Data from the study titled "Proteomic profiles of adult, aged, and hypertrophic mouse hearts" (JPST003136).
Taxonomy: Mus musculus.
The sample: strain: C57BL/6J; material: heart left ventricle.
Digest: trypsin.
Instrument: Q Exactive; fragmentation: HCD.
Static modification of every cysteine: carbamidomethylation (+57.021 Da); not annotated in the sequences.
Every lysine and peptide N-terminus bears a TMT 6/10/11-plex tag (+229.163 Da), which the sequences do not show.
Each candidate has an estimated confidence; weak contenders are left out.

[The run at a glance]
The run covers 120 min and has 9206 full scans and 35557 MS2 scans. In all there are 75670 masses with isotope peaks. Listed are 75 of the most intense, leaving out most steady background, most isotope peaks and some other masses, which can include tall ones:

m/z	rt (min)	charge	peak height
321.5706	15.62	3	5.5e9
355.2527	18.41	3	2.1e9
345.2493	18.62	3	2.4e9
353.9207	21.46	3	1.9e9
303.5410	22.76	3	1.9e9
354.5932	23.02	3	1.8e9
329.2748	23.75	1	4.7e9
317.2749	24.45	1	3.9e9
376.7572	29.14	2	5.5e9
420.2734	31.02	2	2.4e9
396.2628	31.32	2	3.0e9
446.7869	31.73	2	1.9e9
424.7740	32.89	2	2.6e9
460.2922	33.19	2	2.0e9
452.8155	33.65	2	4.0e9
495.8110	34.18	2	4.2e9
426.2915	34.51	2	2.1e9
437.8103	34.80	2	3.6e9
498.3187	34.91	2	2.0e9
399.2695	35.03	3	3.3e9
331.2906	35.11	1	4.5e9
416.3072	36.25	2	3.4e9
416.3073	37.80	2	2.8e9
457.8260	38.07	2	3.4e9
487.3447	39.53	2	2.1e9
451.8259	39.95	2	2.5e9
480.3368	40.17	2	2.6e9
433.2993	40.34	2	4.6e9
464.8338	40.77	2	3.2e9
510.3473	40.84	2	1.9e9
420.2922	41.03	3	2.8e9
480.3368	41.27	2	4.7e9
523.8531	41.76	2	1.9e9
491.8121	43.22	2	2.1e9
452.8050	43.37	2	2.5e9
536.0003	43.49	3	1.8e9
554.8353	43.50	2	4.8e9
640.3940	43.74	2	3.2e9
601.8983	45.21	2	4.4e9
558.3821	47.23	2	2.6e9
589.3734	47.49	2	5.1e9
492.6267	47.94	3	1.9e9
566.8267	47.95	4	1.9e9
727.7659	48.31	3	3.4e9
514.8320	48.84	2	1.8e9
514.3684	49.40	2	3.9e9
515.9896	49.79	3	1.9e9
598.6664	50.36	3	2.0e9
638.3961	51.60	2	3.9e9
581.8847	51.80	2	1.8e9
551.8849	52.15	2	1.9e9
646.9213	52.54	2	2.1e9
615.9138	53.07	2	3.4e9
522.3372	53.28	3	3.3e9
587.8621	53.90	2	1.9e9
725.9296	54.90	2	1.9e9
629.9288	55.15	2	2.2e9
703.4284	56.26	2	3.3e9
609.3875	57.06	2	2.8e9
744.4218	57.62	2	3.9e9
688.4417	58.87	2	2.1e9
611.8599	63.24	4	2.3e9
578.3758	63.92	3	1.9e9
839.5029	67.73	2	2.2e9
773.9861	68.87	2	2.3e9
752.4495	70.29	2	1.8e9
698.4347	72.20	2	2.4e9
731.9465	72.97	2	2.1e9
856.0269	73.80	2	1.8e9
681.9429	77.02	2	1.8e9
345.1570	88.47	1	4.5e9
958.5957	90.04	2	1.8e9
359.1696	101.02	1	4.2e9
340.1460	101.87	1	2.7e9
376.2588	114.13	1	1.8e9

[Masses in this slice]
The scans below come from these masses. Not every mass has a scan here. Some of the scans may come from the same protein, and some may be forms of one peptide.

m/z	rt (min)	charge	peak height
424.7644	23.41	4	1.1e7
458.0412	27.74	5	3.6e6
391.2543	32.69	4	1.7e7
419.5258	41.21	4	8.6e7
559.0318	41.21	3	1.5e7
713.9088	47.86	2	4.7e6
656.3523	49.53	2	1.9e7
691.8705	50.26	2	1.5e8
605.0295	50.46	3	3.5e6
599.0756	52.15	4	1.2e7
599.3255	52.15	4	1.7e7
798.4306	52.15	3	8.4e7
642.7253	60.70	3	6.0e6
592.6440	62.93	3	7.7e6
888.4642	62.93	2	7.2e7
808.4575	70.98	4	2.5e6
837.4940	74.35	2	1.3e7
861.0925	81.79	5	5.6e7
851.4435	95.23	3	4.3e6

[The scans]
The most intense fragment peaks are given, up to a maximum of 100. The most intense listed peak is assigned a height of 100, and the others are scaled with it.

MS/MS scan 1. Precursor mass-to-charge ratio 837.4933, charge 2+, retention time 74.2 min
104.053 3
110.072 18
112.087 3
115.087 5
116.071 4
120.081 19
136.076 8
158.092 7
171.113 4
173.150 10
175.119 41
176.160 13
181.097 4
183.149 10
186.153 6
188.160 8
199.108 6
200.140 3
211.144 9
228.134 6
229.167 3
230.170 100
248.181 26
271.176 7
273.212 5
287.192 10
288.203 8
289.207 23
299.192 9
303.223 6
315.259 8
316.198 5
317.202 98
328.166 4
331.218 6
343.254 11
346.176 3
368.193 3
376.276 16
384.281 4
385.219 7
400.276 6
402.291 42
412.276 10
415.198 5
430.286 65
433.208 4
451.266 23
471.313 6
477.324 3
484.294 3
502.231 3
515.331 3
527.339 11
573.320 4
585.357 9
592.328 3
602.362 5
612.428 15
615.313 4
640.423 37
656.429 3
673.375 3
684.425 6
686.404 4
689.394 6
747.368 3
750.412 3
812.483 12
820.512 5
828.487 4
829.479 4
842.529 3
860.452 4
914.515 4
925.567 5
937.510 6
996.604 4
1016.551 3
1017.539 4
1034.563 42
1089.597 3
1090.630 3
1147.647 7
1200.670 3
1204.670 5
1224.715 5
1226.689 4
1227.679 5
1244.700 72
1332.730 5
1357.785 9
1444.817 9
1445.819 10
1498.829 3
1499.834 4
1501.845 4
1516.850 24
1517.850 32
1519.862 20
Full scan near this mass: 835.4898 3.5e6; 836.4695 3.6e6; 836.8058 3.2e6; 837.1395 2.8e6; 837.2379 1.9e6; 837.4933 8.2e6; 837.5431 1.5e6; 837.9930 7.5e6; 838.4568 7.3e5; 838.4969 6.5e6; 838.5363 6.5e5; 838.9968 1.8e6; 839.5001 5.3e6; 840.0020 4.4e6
Fragment annotation: 175.119 is y1 +R, 288.203 is y2 +L, 515.331 is y4 +LN, 602.362 is y5 +S, 689.394 is y6 +S, 937.510 is y8 +TF, 1034.563 is y9 +P, 1147.647 is y10 +L, 1244.700 is y11 +P, 1357.785 is y12 +L, 317.202 is b1 +S, 430.286 is b2 +L, 527.339 is b3 +P, 640.423 is b4 +L, 158.092 is y1-NH3, 271.176 is y2-NH3, 385.219 is y3-NH3, 1016.551 is y9-H2O, 1017.539 is y9-NH3, 1226.689 is y11-H2O, 1227.679 is y11-NH3, 412.276 is b2-H2O, 820.512 is b6-H2O, 289.207 is a1, 402.291 is a2, 612.428 is a4, 828.487 is precursor-H2O 2+, 171.113 is int(PT-CO), 181.097 is int(PT-H2O), 183.149 is int(LP-CO), 199.108 is int(PT), 200.140 is int(LN-CO), 211.144 is int(LP), 228.134 is int(LN), 328.166 is int(PTF-H2O), 346.176 is int(PTF), 433.208 is int(PTFS), 112.087 is immonium R-NH3, 120.081 is immonium F, 230.170 is tag ion
Likeliest peptide: SLPLPTFSSLNLR (secure)

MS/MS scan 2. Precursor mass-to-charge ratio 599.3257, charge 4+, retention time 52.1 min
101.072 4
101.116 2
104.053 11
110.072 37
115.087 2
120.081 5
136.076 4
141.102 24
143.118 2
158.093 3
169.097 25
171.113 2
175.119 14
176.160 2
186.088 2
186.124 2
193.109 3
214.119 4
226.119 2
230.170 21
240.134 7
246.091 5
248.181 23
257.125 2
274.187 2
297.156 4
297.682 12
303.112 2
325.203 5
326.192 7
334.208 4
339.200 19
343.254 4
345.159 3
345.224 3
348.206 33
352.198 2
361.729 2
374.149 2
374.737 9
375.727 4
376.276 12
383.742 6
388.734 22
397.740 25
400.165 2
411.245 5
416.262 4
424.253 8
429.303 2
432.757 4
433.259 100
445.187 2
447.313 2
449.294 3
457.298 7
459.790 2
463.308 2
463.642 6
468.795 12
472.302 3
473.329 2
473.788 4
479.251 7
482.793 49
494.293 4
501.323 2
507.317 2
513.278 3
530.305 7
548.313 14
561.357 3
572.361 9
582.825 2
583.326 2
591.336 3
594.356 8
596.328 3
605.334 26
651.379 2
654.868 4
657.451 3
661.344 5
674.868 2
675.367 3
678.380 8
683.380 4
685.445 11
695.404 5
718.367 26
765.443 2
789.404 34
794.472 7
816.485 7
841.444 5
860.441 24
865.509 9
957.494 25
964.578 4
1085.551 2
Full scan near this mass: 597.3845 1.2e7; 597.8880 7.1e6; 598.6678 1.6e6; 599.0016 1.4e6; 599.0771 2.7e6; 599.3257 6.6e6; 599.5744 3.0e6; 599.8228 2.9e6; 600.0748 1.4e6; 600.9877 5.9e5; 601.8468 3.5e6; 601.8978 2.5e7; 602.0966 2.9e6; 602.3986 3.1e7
Fragment annotation: 175.119 is y1 +R, 274.187 is y2 +V, 345.224 is y3 +A, 416.262 is y4 +A, 530.305 is y5 +N, 661.344 is y6 +M, 718.367 is y7 +G, 789.404 is y8 +A, 860.441 is y9 +A, 957.494 is y10 +P, 479.251 is y10 2+, 1085.551 is y12 +GA, 457.298 is b3 +GGL, 594.356 is b4 +H, 297.682 is b4 2+, 695.404 is b5 +T, 348.206 is b5 2+, 794.472 is b6 +V, 397.740 is b6 2+, 865.509 is b7 +A, 433.259 is b7 2+, 964.578 is b8 +V, 482.793 is b8 2+, 548.313 is b9 2+ +M, 605.334 is b10 2+ +N, 654.868 is b11 2+ +V, 683.380 is b12 2+ +G, 158.093 is y1-NH3, 513.278 is y5-NH3, 339.200 is b5-H2O 2+, 388.734 is b6-H2O 2+, 424.253 is b7-H2O 2+, 473.788 is b8-H2O 2+, 596.328 is b10-H2O 2+, 674.868 is b12-NH3 2+, 429.303 is a3, 141.102 is int(AP-CO), 143.118 is int(GL-CO), 169.097 is int(AP), 171.113 is int(GL), 186.088 is int(NA), 186.124 is int(NV-CO), 214.119 is int(NV), 226.119 is int(GAP), 240.134 is int(APA), 246.091 is int(MN), 257.125 is int(NAA), 297.156 is int(GAPA), 303.112 is int(GMN), 345.159 is int(VMN), 352.198 is int(LHT), 374.149 is int(AGMN), 104.053 is immonium M, 110.072 is immonium H, 230.170 is tag ion, 675.367 is b12-NH3 2+ isotope
Likeliest peptide: GGLHTVAVMNVGAPAAGMNAAVR at M+1 (secure)

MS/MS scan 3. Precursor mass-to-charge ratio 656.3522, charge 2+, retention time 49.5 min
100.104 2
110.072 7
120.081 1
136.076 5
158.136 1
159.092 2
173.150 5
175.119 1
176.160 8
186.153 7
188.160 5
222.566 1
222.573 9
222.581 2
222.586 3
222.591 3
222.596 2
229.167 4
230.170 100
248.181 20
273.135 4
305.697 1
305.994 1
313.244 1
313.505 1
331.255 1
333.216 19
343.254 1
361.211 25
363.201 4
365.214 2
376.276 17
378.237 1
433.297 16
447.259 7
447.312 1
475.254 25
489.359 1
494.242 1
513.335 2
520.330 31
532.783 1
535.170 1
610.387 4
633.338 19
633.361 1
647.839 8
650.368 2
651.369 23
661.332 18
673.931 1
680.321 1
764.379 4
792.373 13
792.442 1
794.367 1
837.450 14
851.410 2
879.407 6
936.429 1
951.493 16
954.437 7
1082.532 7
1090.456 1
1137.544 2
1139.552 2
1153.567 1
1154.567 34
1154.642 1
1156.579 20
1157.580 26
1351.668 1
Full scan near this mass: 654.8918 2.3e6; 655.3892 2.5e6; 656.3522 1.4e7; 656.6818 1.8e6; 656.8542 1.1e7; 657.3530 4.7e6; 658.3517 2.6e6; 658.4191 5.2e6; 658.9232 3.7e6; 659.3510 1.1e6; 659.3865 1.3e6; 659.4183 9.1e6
Fragment annotation: 376.276 is y1 +K, 433.297 is y2 +G, 520.330 is y3 +S, 651.369 is y4 +M, 837.450 is y5 +W, 951.493 is y6 +N, 361.211 is b1 +M, 475.254 is b2 +N, 661.332 is b3 +W, 792.373 is b4 +M, 879.407 is b5 +S, 936.429 is b6 +G, 633.361 is y4-H2O, 333.216 is a1, 447.259 is a2, 633.338 is a3, 764.379 is a4, 851.410 is a5, 647.839 is precursor-NH3 2+, 159.092 is immonium W, 230.170 is tag ion
Likeliest peptide: MNWMSGK (secure)

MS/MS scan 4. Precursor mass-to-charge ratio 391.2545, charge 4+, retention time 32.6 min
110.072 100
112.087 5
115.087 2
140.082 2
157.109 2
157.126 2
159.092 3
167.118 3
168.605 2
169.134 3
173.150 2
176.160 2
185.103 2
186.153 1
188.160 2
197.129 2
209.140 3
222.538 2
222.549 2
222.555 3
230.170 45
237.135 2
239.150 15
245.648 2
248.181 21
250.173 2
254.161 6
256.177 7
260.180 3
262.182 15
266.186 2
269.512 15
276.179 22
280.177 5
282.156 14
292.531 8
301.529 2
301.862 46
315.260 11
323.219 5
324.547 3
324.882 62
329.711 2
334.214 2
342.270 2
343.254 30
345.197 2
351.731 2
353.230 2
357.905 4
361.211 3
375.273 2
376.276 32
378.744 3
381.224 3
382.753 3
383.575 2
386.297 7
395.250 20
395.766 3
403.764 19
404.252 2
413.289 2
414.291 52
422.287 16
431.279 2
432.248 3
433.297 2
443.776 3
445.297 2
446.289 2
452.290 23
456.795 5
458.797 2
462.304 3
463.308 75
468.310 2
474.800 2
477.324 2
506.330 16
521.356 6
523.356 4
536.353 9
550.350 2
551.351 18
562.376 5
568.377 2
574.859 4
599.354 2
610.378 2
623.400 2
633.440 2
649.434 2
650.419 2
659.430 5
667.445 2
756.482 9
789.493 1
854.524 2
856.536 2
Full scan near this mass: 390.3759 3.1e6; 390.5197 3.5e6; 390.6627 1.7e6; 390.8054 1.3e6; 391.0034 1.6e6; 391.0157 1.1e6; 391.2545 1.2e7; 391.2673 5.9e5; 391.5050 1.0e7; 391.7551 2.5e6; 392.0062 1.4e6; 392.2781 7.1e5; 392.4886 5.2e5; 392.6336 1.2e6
Fragment annotation: 376.276 is y1 +K, 463.308 is y2 +S, 562.376 is y3 +V, 659.430 is y4 +P, 756.482 is y5 +P, 378.744 is y5 2+, 456.795 is y6 2+ +R, 506.330 is y7 2+ +V, 574.859 is y8 2+ +H, 383.575 is y8 3+, 610.378 is y9 2+ +A, 343.254 is b1 +L, 414.291 is b2 +A, 551.351 is b3 +H, 276.179 is b3 2+, 650.419 is b4 +V, 403.764 is b5 2+ +R, 269.512 is b5 3+, 452.290 is b6 2+ +P, 301.862 is b6 3+, 334.214 is b7 3+ +P, 550.350 is b8 2+ +V, 445.297 is y2-H2O, 789.493 is b5-NH3, 395.250 is b5-NH3 2+, 443.776 is b6-NH3 2+, 315.260 is a1, 386.297 is a2, 523.356 is a3, 169.134 is int(PV-CO), 197.129 is int(PV), 209.140 is int(HV-CO), 237.135 is int(HV), 254.161 is int(RP), 256.177 is int(VR), 353.230 is int(VRP), 110.072 is immonium H, 112.087 is immonium R-NH3, 230.170 is tag ion
Likeliest peptide: LAHVRPPVSK (secure)

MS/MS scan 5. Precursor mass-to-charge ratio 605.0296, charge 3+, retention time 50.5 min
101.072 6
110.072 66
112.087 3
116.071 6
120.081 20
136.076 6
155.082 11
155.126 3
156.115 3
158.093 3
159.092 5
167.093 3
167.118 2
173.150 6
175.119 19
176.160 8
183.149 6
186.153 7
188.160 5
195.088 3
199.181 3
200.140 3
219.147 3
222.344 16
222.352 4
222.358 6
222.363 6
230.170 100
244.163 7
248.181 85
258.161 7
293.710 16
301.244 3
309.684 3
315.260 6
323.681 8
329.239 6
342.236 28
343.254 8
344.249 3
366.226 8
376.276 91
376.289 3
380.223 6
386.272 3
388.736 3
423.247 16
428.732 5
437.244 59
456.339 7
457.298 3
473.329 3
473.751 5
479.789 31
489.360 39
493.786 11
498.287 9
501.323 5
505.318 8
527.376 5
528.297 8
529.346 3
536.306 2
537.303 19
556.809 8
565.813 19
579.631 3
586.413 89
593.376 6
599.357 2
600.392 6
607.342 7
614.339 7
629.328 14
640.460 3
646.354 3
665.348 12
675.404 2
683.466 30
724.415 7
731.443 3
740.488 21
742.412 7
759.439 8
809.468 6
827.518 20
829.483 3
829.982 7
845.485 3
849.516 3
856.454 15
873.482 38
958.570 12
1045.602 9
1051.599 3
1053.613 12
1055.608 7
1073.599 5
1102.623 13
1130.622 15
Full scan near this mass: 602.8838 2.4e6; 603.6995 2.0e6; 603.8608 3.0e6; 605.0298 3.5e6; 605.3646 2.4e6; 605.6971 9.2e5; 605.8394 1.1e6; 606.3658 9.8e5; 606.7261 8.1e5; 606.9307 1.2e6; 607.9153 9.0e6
Fragment annotation: 376.276 is y1 +K, 489.360 is y2 +L, 586.413 is y3 +P, 293.710 is y3 2+, 683.466 is y4 +P, 342.236 is y4 2+, 740.488 is y5 +G, 827.518 is y6 +S, 386.272 is b1 +R, 258.161 is b2 2+ +E, 646.354 is b3 +M, 323.681 is b3 2+, 759.439 is b4 +L, 380.223 is b4 2+, 873.482 is b5 +N, 437.244 is b5 2+, 493.786 is b6 2+ +I, 1073.599 is b7 +S, 537.303 is b7 2+, 1130.622 is b8 +G, 565.813 is b8 2+, 614.339 is b9 2+ +P, 498.287 is b2-NH3, 629.328 is b3-NH3, 742.412 is b4-NH3, 856.454 is b5-NH3, 428.732 is b5-NH3 2+, 528.297 is b7-H2O 2+, 556.809 is b8-H2O 2+, 731.443 is a4, 845.485 is a5, 1045.602 is a7, 1102.623 is a8, 599.357 is precursor-NH3 3+, 155.082 is int(GP), 112.087 is immonium R-NH3, 230.170 is tag ion
Likeliest peptide: REMLNISGPPLK (secure)

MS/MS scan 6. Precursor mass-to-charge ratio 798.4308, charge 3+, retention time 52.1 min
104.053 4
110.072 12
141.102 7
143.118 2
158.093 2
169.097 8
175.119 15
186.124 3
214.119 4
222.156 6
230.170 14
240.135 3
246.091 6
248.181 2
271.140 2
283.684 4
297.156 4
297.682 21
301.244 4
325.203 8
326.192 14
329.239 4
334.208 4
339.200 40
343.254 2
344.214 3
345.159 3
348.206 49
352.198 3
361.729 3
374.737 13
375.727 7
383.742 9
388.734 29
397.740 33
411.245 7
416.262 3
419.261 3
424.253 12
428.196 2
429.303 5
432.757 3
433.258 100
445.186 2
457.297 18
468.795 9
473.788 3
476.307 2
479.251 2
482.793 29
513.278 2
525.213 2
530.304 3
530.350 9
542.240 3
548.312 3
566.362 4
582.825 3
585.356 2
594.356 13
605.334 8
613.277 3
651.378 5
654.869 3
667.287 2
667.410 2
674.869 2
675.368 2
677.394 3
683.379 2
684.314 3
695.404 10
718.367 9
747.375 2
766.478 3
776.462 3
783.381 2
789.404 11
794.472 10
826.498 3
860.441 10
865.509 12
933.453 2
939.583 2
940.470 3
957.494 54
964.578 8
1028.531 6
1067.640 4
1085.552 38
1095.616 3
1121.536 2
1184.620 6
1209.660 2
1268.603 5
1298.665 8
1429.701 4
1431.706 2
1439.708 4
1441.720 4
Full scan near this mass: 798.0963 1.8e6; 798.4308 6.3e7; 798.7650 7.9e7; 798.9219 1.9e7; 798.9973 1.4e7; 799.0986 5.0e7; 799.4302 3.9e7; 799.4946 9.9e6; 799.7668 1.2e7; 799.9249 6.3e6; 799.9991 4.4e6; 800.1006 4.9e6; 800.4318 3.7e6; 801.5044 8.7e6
Fragment annotation: 175.119 is y1 +R, 416.262 is y4 +AAV, 530.304 is y5 +N, 718.367 is y7 +GM, 789.404 is y8 +A, 860.441 is y9 +A, 957.494 is y10 +P, 479.251 is y10 2+, 1028.531 is y11 +A, 1085.552 is y12 +G, 1184.620 is y13 +V, 1298.665 is y14 +N, 1429.701 is y15 +M, 344.214 is b2 +GG, 457.297 is b3 +L, 594.356 is b4 +H, 297.682 is b4 2+, 695.404 is b5 +T, 348.206 is b5 2+, 794.472 is b6 +V, 397.740 is b6 2+, 865.509 is b7 +A, 433.258 is b7 2+, 964.578 is b8 +V, 482.793 is b8 2+, 1095.616 is b9 +M, 548.312 is b9 2+, 1209.660 is b10 +N, 605.334 is b10 2+, 654.869 is b11 2+ +V, 683.379 is b12 2+ +G, 158.093 is y1-NH3, 513.278 is y5-NH3, 940.470 is y10-NH3, 677.394 is b5-H2O, 339.200 is b5-H2O 2+, 776.462 is b6-H2O, 388.734 is b6-H2O 2+, 424.253 is b7-H2O 2+, 473.788 is b8-H2O 2+, 674.869 is b12-NH3 2+, 429.303 is a3, 566.362 is a4, 667.410 is a5, 766.478 is a6, 141.102 is int(AP-CO), 169.097 is int(AP), 186.124 is int(NV-CO), 214.119 is int(NV), 240.135 is int(APA), 246.091 is int(MN), 271.140 is int(NVG), 297.156 is int(GAPA), 345.159 is int(VMN), 352.198 is int(LHT), 428.196 is int(PAAGM), 542.240 is int(PAAGMN), 104.053 is immonium M, 110.072 is immonium H, 230.170 is tag ion, 675.368 is b12-NH3 2+ isotope
Likeliest peptide: GGLHTVAVMNVGAPAAGMNAAVR (secure)
Likely also present: VFTSWTGGGAAASR [z=2] - 476.307 is b2, 747.375 is y9, 933.453 is y10, 1121.536 is y12, 1268.603 is y13

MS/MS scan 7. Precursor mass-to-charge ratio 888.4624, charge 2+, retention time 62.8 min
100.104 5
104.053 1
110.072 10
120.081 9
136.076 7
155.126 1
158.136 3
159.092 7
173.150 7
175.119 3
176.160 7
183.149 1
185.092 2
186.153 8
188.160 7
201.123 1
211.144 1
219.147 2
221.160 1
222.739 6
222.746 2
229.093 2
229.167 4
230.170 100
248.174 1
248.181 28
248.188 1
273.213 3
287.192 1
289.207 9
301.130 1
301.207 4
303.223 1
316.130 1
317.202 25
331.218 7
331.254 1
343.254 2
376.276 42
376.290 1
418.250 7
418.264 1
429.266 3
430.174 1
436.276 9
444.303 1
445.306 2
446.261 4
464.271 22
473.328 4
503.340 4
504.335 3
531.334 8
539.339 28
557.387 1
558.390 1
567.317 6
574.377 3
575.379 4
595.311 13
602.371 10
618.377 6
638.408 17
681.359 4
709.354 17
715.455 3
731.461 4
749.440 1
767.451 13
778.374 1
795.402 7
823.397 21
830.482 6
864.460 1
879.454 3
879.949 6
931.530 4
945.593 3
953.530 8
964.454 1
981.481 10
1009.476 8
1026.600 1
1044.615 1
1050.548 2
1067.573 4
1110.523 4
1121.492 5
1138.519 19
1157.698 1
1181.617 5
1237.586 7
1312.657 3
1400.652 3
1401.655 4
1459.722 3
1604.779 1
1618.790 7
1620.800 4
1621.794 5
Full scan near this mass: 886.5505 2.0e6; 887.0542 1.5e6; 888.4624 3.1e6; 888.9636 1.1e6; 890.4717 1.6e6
Fragment annotation: 376.276 is y1 +K, 539.339 is y2 +Y, 638.408 is y3 +V, 767.451 is y4 +E, 953.530 is y5 +W, 1067.573 is y6 +N, 1181.617 is y7 +N, 1312.657 is y8 +M, 1459.722 is y9 +F, 317.202 is b1 +S, 464.271 is b2 +F, 595.311 is b3 +M, 709.354 is b4 +N, 823.397 is b5 +N, 1009.476 is b6 +W, 1138.519 is b7 +E, 1237.586 is b8 +V, 1400.652 is b9 +Y, 749.440 is y4-H2O, 1050.548 is y6-NH3, 446.261 is b2-H2O, 1121.492 is b7-NH3, 289.207 is a1, 436.276 is a2, 567.317 is a3, 681.359 is a4, 795.402 is a5, 981.481 is a6, 1110.523 is a7, 879.454 is precursor-H2O 2+, 879.949 is precursor-NH3 2+, 229.093 is int(NN), 301.130 is int(NW), 316.130 is int(WE), 430.174 is int(NWE), 104.053 is immonium M, 120.081 is immonium F, 136.076 is immonium Y, 159.092 is immonium W, 230.170 is tag ion, 1401.655 is b9 isotope
Likeliest peptide: SFMNNWEVYK (secure)

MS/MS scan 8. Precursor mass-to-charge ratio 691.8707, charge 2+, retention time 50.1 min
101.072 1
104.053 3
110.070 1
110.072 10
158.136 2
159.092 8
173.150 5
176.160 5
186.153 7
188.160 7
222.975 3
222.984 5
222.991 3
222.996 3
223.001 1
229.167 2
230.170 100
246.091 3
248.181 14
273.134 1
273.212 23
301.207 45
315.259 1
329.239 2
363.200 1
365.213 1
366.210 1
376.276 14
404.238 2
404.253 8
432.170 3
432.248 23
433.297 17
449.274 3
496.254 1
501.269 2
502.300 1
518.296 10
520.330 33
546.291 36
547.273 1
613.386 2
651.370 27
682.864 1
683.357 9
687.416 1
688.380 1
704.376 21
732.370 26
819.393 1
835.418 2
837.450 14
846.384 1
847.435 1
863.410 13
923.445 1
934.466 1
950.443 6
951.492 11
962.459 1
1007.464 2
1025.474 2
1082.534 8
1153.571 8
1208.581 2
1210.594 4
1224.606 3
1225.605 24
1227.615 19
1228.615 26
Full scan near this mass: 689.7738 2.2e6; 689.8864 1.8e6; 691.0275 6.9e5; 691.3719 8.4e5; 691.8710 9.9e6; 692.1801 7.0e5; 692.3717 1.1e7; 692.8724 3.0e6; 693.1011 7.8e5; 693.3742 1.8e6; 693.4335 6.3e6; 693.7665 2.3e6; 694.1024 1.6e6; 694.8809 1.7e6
Against scan 3, the neutral mass is about 71.04 Da heavier. The peaks in common include that scan's y1, y2, y3, y4, y5 and y6. Moved by the same mass: that scan's b1 to 432.248 (b2 here), b2 to 546.291 (b3 here), b3 to 732.370 (b4 here), b4 to 863.410 (b5 here), b5 to 950.443 (b6 here).
Fragment annotation: 376.276 is y1 +K, 433.297 is y2 +G, 520.330 is y3 +S, 651.370 is y4 +M, 837.450 is y5 +W, 951.492 is y6 +N, 1082.534 is y7 +M, 301.207 is b1 +A, 432.248 is b2 +M, 546.291 is b3 +N, 732.370 is b4 +W, 863.410 is b5 +M, 950.443 is b6 +S, 1007.464 is b7 +G, 934.466 is y6-NH3, 846.384 is b5-NH3, 273.212 is a1, 404.253 is a2, 518.296 is a3, 704.376 is a4, 835.418 is a5, 682.864 is precursor-H2O 2+, 683.357 is precursor-NH3 2+, 246.091 is int(MN), 432.170 is int(MNW), 104.053 is immonium M, 159.092 is immonium W, 230.170 is tag ion
Likeliest peptide: AMNWMSGK (secure)

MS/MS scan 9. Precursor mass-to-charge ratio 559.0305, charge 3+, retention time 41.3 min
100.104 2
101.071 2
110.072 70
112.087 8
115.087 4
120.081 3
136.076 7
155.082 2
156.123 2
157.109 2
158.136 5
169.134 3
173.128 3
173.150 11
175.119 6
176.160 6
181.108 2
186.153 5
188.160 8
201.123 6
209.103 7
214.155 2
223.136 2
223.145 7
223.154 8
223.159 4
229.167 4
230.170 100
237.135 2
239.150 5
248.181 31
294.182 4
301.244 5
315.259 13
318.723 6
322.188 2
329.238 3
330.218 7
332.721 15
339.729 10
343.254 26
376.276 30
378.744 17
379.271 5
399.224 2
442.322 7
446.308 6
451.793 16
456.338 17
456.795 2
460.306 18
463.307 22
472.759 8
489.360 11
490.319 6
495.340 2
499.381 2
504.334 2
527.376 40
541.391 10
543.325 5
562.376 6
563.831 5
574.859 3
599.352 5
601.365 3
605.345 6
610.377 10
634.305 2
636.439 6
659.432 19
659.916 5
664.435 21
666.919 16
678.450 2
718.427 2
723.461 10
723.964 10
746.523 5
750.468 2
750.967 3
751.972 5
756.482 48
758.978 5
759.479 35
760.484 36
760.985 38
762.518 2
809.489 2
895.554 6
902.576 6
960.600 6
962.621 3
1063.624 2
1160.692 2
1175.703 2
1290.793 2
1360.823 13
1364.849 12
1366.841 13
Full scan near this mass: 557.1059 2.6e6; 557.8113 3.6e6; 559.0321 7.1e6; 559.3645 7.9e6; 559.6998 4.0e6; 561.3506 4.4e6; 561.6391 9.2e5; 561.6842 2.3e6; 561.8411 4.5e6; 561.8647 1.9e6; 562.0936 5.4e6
Compared with scan 4, the neutral mass is about 113.08 Da heavier. Recurring here: scan 4's y2, y3, y4, y5, y5 2+, y6 2+, y8 2+ and y9 2+. Moved by the same mass, divided by the ion's charge: that scan's b2 to 527.376 (b3 here), b3 to 664.435 (b4 here), b3 2+ to 332.721 (b4 2+ here), b5 2+ to 460.306 (b6 2+ here).
Fragment annotation: 376.276 is y1 +K, 463.307 is y2 +S, 562.376 is y3 +V, 659.432 is y4 +P, 330.218 is y4 2+, 756.482 is y5 +P, 378.744 is y5 2+, 456.795 is y6 2+ +R, 574.859 is y8 2+ +HV, 610.377 is y9 2+ +A, 666.919 is y10 2+ +L, 343.254 is b1 +L, 456.338 is b2 +L, 527.376 is b3 +A, 664.435 is b4 +H, 332.721 is b4 2+, 460.306 is b6 2+ +VR, 223.154 is y2-H2O 2+, 895.554 is y6-NH3, 902.576 is b6-NH3, 451.793 is b6-NH3 2+, 315.259 is a1, 499.381 is a3, 636.439 is a4, 181.108 is int(AH-CO), 209.103 is int(AH), 237.135 is int(HV), 294.182 is int(PPV), 322.188 is int(LAH), 110.072 is immonium H, 112.087 is immonium R-NH3, 230.170 is tag ion
Likeliest peptide: LLAHVRPPVSK (secure)

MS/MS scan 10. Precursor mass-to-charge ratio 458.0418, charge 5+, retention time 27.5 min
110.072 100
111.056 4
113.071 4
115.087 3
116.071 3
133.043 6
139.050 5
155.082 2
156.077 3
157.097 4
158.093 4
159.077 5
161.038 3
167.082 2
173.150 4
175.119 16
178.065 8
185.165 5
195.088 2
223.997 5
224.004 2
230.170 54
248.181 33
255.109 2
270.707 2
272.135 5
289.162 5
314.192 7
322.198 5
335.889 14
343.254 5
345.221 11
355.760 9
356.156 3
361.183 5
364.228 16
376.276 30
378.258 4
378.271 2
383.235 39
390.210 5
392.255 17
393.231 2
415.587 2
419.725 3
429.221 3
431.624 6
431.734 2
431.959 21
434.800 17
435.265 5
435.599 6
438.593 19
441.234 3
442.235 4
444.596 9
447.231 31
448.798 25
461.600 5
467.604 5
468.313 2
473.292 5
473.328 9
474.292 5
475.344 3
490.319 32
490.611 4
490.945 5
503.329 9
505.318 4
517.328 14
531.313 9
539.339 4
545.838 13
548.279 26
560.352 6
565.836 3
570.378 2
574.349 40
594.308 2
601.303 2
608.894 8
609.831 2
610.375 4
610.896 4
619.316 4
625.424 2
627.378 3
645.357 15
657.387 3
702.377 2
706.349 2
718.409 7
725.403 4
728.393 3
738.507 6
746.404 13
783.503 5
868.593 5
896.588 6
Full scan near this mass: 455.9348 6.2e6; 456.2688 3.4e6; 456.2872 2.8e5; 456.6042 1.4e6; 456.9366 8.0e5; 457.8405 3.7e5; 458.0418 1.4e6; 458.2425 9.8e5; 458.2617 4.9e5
Fragment annotation: 175.119 is y1 +R, 289.162 is y2 +N, 390.210 is y3 +T, 447.231 is y4 +G, 548.279 is y5 +T, 619.316 is y6 +A, 706.349 is y7 +S, 783.503 is b5, 392.255 is b5 2+, 896.588 is b6 +L, 448.798 is b6 2+, 517.328 is b7 2+ +H, 345.221 is b7 3+, 545.838 is b8 2+ +G, 364.228 is b8 3+, 574.349 is b9 2+ +G, 383.235 is b9 3+, 415.587 is b10 3+ +P, 444.596 is b11 3+ +S, 158.093 is y1-NH3, 272.135 is y2-NH3, 429.221 is y4-H2O, 601.303 is y6-H2O, 468.313 is b2-NH3, 565.836 is b9-NH3 2+, 657.387 is b11-H2O 2+, 868.593 is a6, 155.082 is int(GP), 159.077 is int(SA), 195.088 is int(HG), 110.072 is immonium H, 133.043 is immonium C(cam), 230.170 is tag ion
Likeliest peptide: RVLGQLHGGPSSCSATGTNR at M+2 (secure)

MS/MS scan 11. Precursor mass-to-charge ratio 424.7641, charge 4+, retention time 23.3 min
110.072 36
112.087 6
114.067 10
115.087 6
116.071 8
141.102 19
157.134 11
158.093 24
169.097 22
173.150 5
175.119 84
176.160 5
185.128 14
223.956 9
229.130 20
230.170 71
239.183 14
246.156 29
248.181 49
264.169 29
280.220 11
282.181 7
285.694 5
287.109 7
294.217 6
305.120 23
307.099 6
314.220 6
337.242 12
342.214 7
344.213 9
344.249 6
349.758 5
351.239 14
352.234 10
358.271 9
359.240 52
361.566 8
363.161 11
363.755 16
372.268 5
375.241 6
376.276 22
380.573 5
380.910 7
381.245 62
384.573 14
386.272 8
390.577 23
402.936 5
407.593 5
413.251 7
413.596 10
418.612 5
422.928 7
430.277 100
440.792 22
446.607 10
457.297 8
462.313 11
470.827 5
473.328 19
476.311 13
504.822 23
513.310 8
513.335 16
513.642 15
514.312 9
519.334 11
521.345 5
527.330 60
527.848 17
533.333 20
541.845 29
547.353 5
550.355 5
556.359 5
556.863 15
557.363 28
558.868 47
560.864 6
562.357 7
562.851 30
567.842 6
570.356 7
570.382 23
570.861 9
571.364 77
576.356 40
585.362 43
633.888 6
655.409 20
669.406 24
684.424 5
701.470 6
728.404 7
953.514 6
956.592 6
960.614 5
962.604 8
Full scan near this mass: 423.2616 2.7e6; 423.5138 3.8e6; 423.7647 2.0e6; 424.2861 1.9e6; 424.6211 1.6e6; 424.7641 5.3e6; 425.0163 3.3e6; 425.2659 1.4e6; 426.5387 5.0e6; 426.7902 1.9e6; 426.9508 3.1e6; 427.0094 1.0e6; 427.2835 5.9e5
Fragment annotation: 175.119 is y1 +R, 246.156 is y2 +A, 359.240 is y3 +L, 430.277 is y4 +A, 527.330 is y5 +P, 264.169 is y5 2+, 728.404 is y8 +GGS, 953.514 is y11 +PGA, 386.272 is b1 +R, 372.268 is b2 2+ +K, 513.335 is b6 2+, 541.845 is b7 2+ +G, 361.566 is b7 3+, 585.362 is b8 2+ +S, 390.577 is b8 3+, 633.888 is b9 2+ +P, 422.928 is b9 3+, 669.406 is b10 2+ +A, 446.607 is b10 3+, 158.093 is y1-NH3, 229.130 is y2-NH3, 342.214 is y3-NH3, 413.251 is y4-NH3, 363.755 is b2-NH3 2+, 440.792 is b4-NH3 2+, 476.311 is b5-NH3 2+, 504.822 is b6-NH3 2+, 533.333 is b7-NH3 2+, 576.356 is b8-H2O 2+, 141.102 is int(PA-CO), 157.134 is int(AL-CO), 169.097 is int(PA), 185.128 is int(AL), 282.181 is int(PAL), 112.087 is immonium R-NH3, 230.170 is tag ion
Likeliest peptide: RKPGAGGSPALAR (secure)

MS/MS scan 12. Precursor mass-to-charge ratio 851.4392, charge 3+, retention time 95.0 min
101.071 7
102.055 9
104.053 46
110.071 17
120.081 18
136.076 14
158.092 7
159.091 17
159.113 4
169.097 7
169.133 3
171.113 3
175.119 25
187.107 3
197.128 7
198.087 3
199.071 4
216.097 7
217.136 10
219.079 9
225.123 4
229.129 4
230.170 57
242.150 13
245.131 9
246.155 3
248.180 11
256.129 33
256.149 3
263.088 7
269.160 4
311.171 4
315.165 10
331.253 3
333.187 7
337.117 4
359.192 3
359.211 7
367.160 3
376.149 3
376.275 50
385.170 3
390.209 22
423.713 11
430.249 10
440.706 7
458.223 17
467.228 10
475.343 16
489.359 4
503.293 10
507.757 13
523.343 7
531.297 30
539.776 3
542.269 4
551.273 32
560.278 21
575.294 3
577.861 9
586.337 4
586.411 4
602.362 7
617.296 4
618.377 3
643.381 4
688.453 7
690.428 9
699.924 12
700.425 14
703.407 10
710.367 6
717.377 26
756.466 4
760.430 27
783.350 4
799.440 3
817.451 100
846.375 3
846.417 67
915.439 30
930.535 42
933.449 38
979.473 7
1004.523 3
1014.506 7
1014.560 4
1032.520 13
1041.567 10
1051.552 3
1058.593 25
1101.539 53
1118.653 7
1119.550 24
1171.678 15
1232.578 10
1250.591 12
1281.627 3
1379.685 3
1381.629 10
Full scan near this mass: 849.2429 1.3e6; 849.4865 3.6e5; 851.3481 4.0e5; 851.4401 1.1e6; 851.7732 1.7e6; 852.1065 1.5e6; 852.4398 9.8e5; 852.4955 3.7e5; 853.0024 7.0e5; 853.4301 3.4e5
Fragment annotation: 175.119 is y1 +R, 246.155 is y2 +A, 333.187 is y3 +S, 390.209 is y4 +G, 503.293 is y5 +I, 602.362 is y6 +V, 703.407 is y7 +T, 760.430 is y8 +G, 817.451 is y9 +G, 930.535 is y10 +L, 1058.593 is y11 +Q, 1171.678 is y12 +L, 586.337 is y12 2+, 359.211 is b1 +E, 430.249 is b2 +A, 531.297 is b3 +T, 717.377 is b4 +W, 846.417 is b5 +E, 933.449 is b6 +S, 1032.520 is b7 +V, 1119.550 is b8 +S, 1250.591 is b9 +M, 1381.629 is b10 +M, 158.092 is y1-NH3, 229.129 is y2-NH3, 799.440 is y9-H2O, 1041.567 is y11-NH3, 915.439 is b6-H2O, 1014.506 is b7-H2O, 1101.539 is b8-H2O, 1232.578 is b9-H2O, 1004.523 is a7, 159.113 is int(SV-CO), 169.097 is int(SV-H2O), 171.113 is int(LG), 187.107 is int(SV), 198.087 is int(GGT-H2O), 216.097 is int(GGT), 217.136 is int(ML-CO), 219.079 is int(SM), 242.150 is int(LQ), 245.131 is int(ML), 263.088 is int(MM), 315.165 is int(GGTV), 101.071 is immonium Q, 102.055 is immonium E, 104.053 is immonium M, 159.091 is immonium W, 230.170 is tag ion
Likeliest peptide: EATWESVSMMLQLGGTVIGSAR (secure)

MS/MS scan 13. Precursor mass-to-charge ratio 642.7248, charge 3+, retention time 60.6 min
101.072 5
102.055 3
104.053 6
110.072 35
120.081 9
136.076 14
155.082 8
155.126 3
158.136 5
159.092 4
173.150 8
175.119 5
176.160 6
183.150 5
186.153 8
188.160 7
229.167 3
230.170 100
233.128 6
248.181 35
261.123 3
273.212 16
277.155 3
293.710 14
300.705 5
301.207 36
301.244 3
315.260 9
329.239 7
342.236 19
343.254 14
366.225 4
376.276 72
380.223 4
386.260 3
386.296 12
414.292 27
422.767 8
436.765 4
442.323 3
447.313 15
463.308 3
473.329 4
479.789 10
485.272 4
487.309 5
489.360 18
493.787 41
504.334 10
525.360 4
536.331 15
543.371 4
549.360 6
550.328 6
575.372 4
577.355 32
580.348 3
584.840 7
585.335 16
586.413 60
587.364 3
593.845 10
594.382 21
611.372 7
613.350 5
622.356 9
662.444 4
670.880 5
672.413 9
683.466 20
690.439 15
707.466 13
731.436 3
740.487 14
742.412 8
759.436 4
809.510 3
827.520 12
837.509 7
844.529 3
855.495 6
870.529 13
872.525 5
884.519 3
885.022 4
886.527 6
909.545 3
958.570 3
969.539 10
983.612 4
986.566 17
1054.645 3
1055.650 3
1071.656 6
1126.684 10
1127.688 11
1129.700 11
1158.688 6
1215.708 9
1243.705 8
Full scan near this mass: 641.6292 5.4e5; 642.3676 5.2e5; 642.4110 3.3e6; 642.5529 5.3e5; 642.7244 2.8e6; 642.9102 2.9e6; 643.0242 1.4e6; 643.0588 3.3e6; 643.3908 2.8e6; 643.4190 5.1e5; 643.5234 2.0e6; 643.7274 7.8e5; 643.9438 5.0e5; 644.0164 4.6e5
Against scan 5, this peptide measures about 113.09 Da heavier. The peaks in common include that scan's y1, y2, y3, y3 2+, y4, y4 2+, y5 and y6. Shifted by that mass, divided by the ion's charge: scan 5's b3 to 759.436 (b4 here), b3 2+ to 380.223 (b4 2+ here), b4 to 872.525 (b5 here), b4 2+ to 436.765 (b5 2+ here), b5 to 986.566 (b6 here).
Fragment annotation: 376.276 is y1 +K, 489.360 is y2 +L, 586.413 is y3 +P, 293.710 is y3 2+, 683.466 is y4 +P, 342.236 is y4 2+, 740.487 is y5 +G, 827.520 is y6 +S, 1054.645 is y8 +NI, 343.254 is b1 +L, 759.436 is b4 +REM, 380.223 is b4 2+, 872.525 is b5 +L, 436.765 is b5 2+, 986.566 is b6 +N, 493.787 is b6 2+, 550.328 is b7 2+ +I, 593.845 is b8 2+ +S, 1243.705 is b9 +G, 622.356 is b9 2+, 670.880 is b10 2+ +P, 809.510 is y6-H2O, 611.372 is b3-NH3, 742.412 is b4-NH3, 855.495 is b5-NH3, 969.539 is b6-NH3, 485.272 is b6-NH3 2+, 584.840 is b8-H2O 2+, 585.335 is b8-NH3 2+, 613.350 is b9-H2O 2+, 315.260 is a1, 844.529 is a5, 958.570 is a6, 1215.708 is a9, 102.055 is immonium E, 104.053 is immonium M, 230.170 is tag ion, 1055.650 is y8 isotope
Likeliest peptide: LREMLNISGPPLK (secure)

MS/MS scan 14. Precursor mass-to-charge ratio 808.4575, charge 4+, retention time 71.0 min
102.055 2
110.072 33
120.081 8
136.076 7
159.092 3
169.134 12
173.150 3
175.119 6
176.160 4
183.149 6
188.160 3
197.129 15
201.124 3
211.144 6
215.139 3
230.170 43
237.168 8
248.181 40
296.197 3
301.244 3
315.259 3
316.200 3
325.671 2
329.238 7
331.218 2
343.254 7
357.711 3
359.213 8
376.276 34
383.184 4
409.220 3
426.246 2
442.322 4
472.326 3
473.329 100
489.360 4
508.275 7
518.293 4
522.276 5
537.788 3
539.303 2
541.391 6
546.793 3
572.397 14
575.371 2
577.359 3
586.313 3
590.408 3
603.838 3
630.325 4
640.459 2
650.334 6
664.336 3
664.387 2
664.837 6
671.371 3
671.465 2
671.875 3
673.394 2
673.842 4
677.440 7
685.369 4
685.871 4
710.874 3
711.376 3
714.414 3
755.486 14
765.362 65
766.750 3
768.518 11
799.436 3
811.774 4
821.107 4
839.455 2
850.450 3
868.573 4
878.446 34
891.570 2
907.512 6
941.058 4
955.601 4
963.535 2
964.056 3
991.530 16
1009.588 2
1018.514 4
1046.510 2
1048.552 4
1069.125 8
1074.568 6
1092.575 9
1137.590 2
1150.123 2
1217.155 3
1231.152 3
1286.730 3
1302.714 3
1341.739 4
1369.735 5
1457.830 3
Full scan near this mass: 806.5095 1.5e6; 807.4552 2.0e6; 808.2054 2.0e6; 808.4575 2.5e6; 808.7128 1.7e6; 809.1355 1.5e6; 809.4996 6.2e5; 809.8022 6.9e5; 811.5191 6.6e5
Fragment annotation: 376.276 is y1 +K, 359.213 is b1 +E, 522.276 is b2 +Y, 650.334 is b3 +Q, 765.362 is b4 +D, 878.446 is b5 +L, 991.530 is b6 +L, 331.218 is a1, 850.450 is a5, 963.535 is a6, 102.055 is immonium E, 136.076 is immonium Y, 230.170 is tag ion
Likeliest peptide: EYQDLLNVKM(ox)ALDIEIATYRK at M+1 (favoured); else EYQDLLN(deam)VKM(ox)ALDIEIATYRK (outside chance)

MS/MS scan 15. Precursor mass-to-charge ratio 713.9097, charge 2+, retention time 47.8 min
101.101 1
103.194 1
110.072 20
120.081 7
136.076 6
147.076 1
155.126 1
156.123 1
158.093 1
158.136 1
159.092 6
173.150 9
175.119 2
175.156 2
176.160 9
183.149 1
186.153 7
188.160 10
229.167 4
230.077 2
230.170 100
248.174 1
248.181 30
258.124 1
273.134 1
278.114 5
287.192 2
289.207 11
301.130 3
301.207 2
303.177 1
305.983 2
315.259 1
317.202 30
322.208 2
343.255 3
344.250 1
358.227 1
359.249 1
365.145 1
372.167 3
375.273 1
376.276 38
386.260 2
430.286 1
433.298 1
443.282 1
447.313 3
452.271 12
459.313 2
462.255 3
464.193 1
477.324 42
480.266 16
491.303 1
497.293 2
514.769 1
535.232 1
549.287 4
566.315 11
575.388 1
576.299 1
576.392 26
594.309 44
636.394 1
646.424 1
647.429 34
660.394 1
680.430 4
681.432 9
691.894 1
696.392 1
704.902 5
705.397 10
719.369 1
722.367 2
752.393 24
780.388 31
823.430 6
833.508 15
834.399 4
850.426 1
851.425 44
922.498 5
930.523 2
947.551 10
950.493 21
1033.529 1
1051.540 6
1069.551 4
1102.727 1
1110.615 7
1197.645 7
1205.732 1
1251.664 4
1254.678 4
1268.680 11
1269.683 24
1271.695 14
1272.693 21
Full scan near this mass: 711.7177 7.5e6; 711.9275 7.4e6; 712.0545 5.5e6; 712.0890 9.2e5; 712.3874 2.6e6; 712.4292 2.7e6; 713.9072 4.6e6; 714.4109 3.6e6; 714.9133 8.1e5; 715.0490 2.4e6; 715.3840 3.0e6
Fragment annotation: 376.276 is y1 +K, 477.324 is y2 +T, 576.392 is y3 +V, 647.429 is y4 +A, 833.508 is y5 +W, 947.551 is y6 +N, 1110.615 is y7 +Y, 317.202 is b1 +S, 480.266 is b2 +Y, 594.309 is b3 +N, 780.388 is b4 +W, 851.425 is b5 +A, 950.493 is b6 +V, 1051.540 is b7 +T, 359.249 is y1-NH3, 459.313 is y2-H2O, 930.523 is y6-NH3, 462.255 is b2-H2O, 576.299 is b3-H2O, 834.399 is b5-NH3, 1033.529 is b7-H2O, 289.207 is a1, 452.271 is a2, 566.315 is a3, 752.393 is a4, 823.430 is a5, 922.498 is a6, 704.902 is precursor-H2O 2+, 705.397 is precursor-NH3 2+, 258.124 is int(WA), 273.134 is int(NW-CO), 278.114 is int(YN), 301.130 is int(NW), 372.167 is int(NWA), 464.193 is int(YNW), 535.232 is int(YNWA), 136.076 is immonium Y, 159.092 is immonium W, 230.170 is tag ion
Likeliest peptide: SYNWAVTK (secure)

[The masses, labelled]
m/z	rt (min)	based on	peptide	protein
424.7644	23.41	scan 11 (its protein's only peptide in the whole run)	RKPGAGGSPALAR	Map7d1 (rests on one peptide)
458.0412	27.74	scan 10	RVLGQLHGGPSSCSATGTNR at M+2	Protease 1 (P15636) of Achromobacter lyticus, a contaminant
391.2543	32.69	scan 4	LAHVRPPVSK	Pfkm
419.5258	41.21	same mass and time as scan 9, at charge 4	LLAHVRPPVSK	Pfkm
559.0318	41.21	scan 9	LLAHVRPPVSK	Pfkm
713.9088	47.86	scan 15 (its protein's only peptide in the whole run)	SYNWAVTK	Mrps26 (rests on one peptide)
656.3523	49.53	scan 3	MNWMSGK	Pfkm
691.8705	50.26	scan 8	AMNWMSGK	Pfkm
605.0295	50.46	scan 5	REMLNISGPPLK	Lap3
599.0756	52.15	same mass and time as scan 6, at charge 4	GGLHTVAVMNVGAPAAGMNAAVR	Pfkm
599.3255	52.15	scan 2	GGLHTVAVMNVGAPAAGMNAAVR at M+1	Pfkm
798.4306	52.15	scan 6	GGLHTVAVMNVGAPAAGMNAAVR	Pfkm
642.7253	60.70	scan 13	LREMLNISGPPLK	Lap3
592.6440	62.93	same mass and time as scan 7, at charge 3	SFMNNWEVYK	Pfkm
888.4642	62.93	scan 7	SFMNNWEVYK	Pfkm
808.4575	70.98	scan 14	EYQDLLNVKM(ox)ALDIEIATYRK at M+1 (uncertain)	Vim
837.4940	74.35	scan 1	SLPLPTFSSLNLR	Vim
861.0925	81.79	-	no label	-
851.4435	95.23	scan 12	EATWESVSMMLQLGGTVIGSAR	Pfkm

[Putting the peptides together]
- Scans 1 and 14: 2 peptides of Vimentin (Vim, P20152). These scans cover residues 382-402 and 412-424 of its 466 residues.
- Scans 2, 3, 4, 6, 7, 8, 9 and 12: 7 peptides of ATP-dependent 6-phosphofructokinase, muscle type (Pfkm, P47857). These scans cover residues 67-88, 377-420 and 683-690 of its 780 residues.
- Scans 5 and 13: 2 peptides of Cytosol aminopeptidase (Lap3, Q9CPY7). These scans cover residues 67-79 of its 519 residues.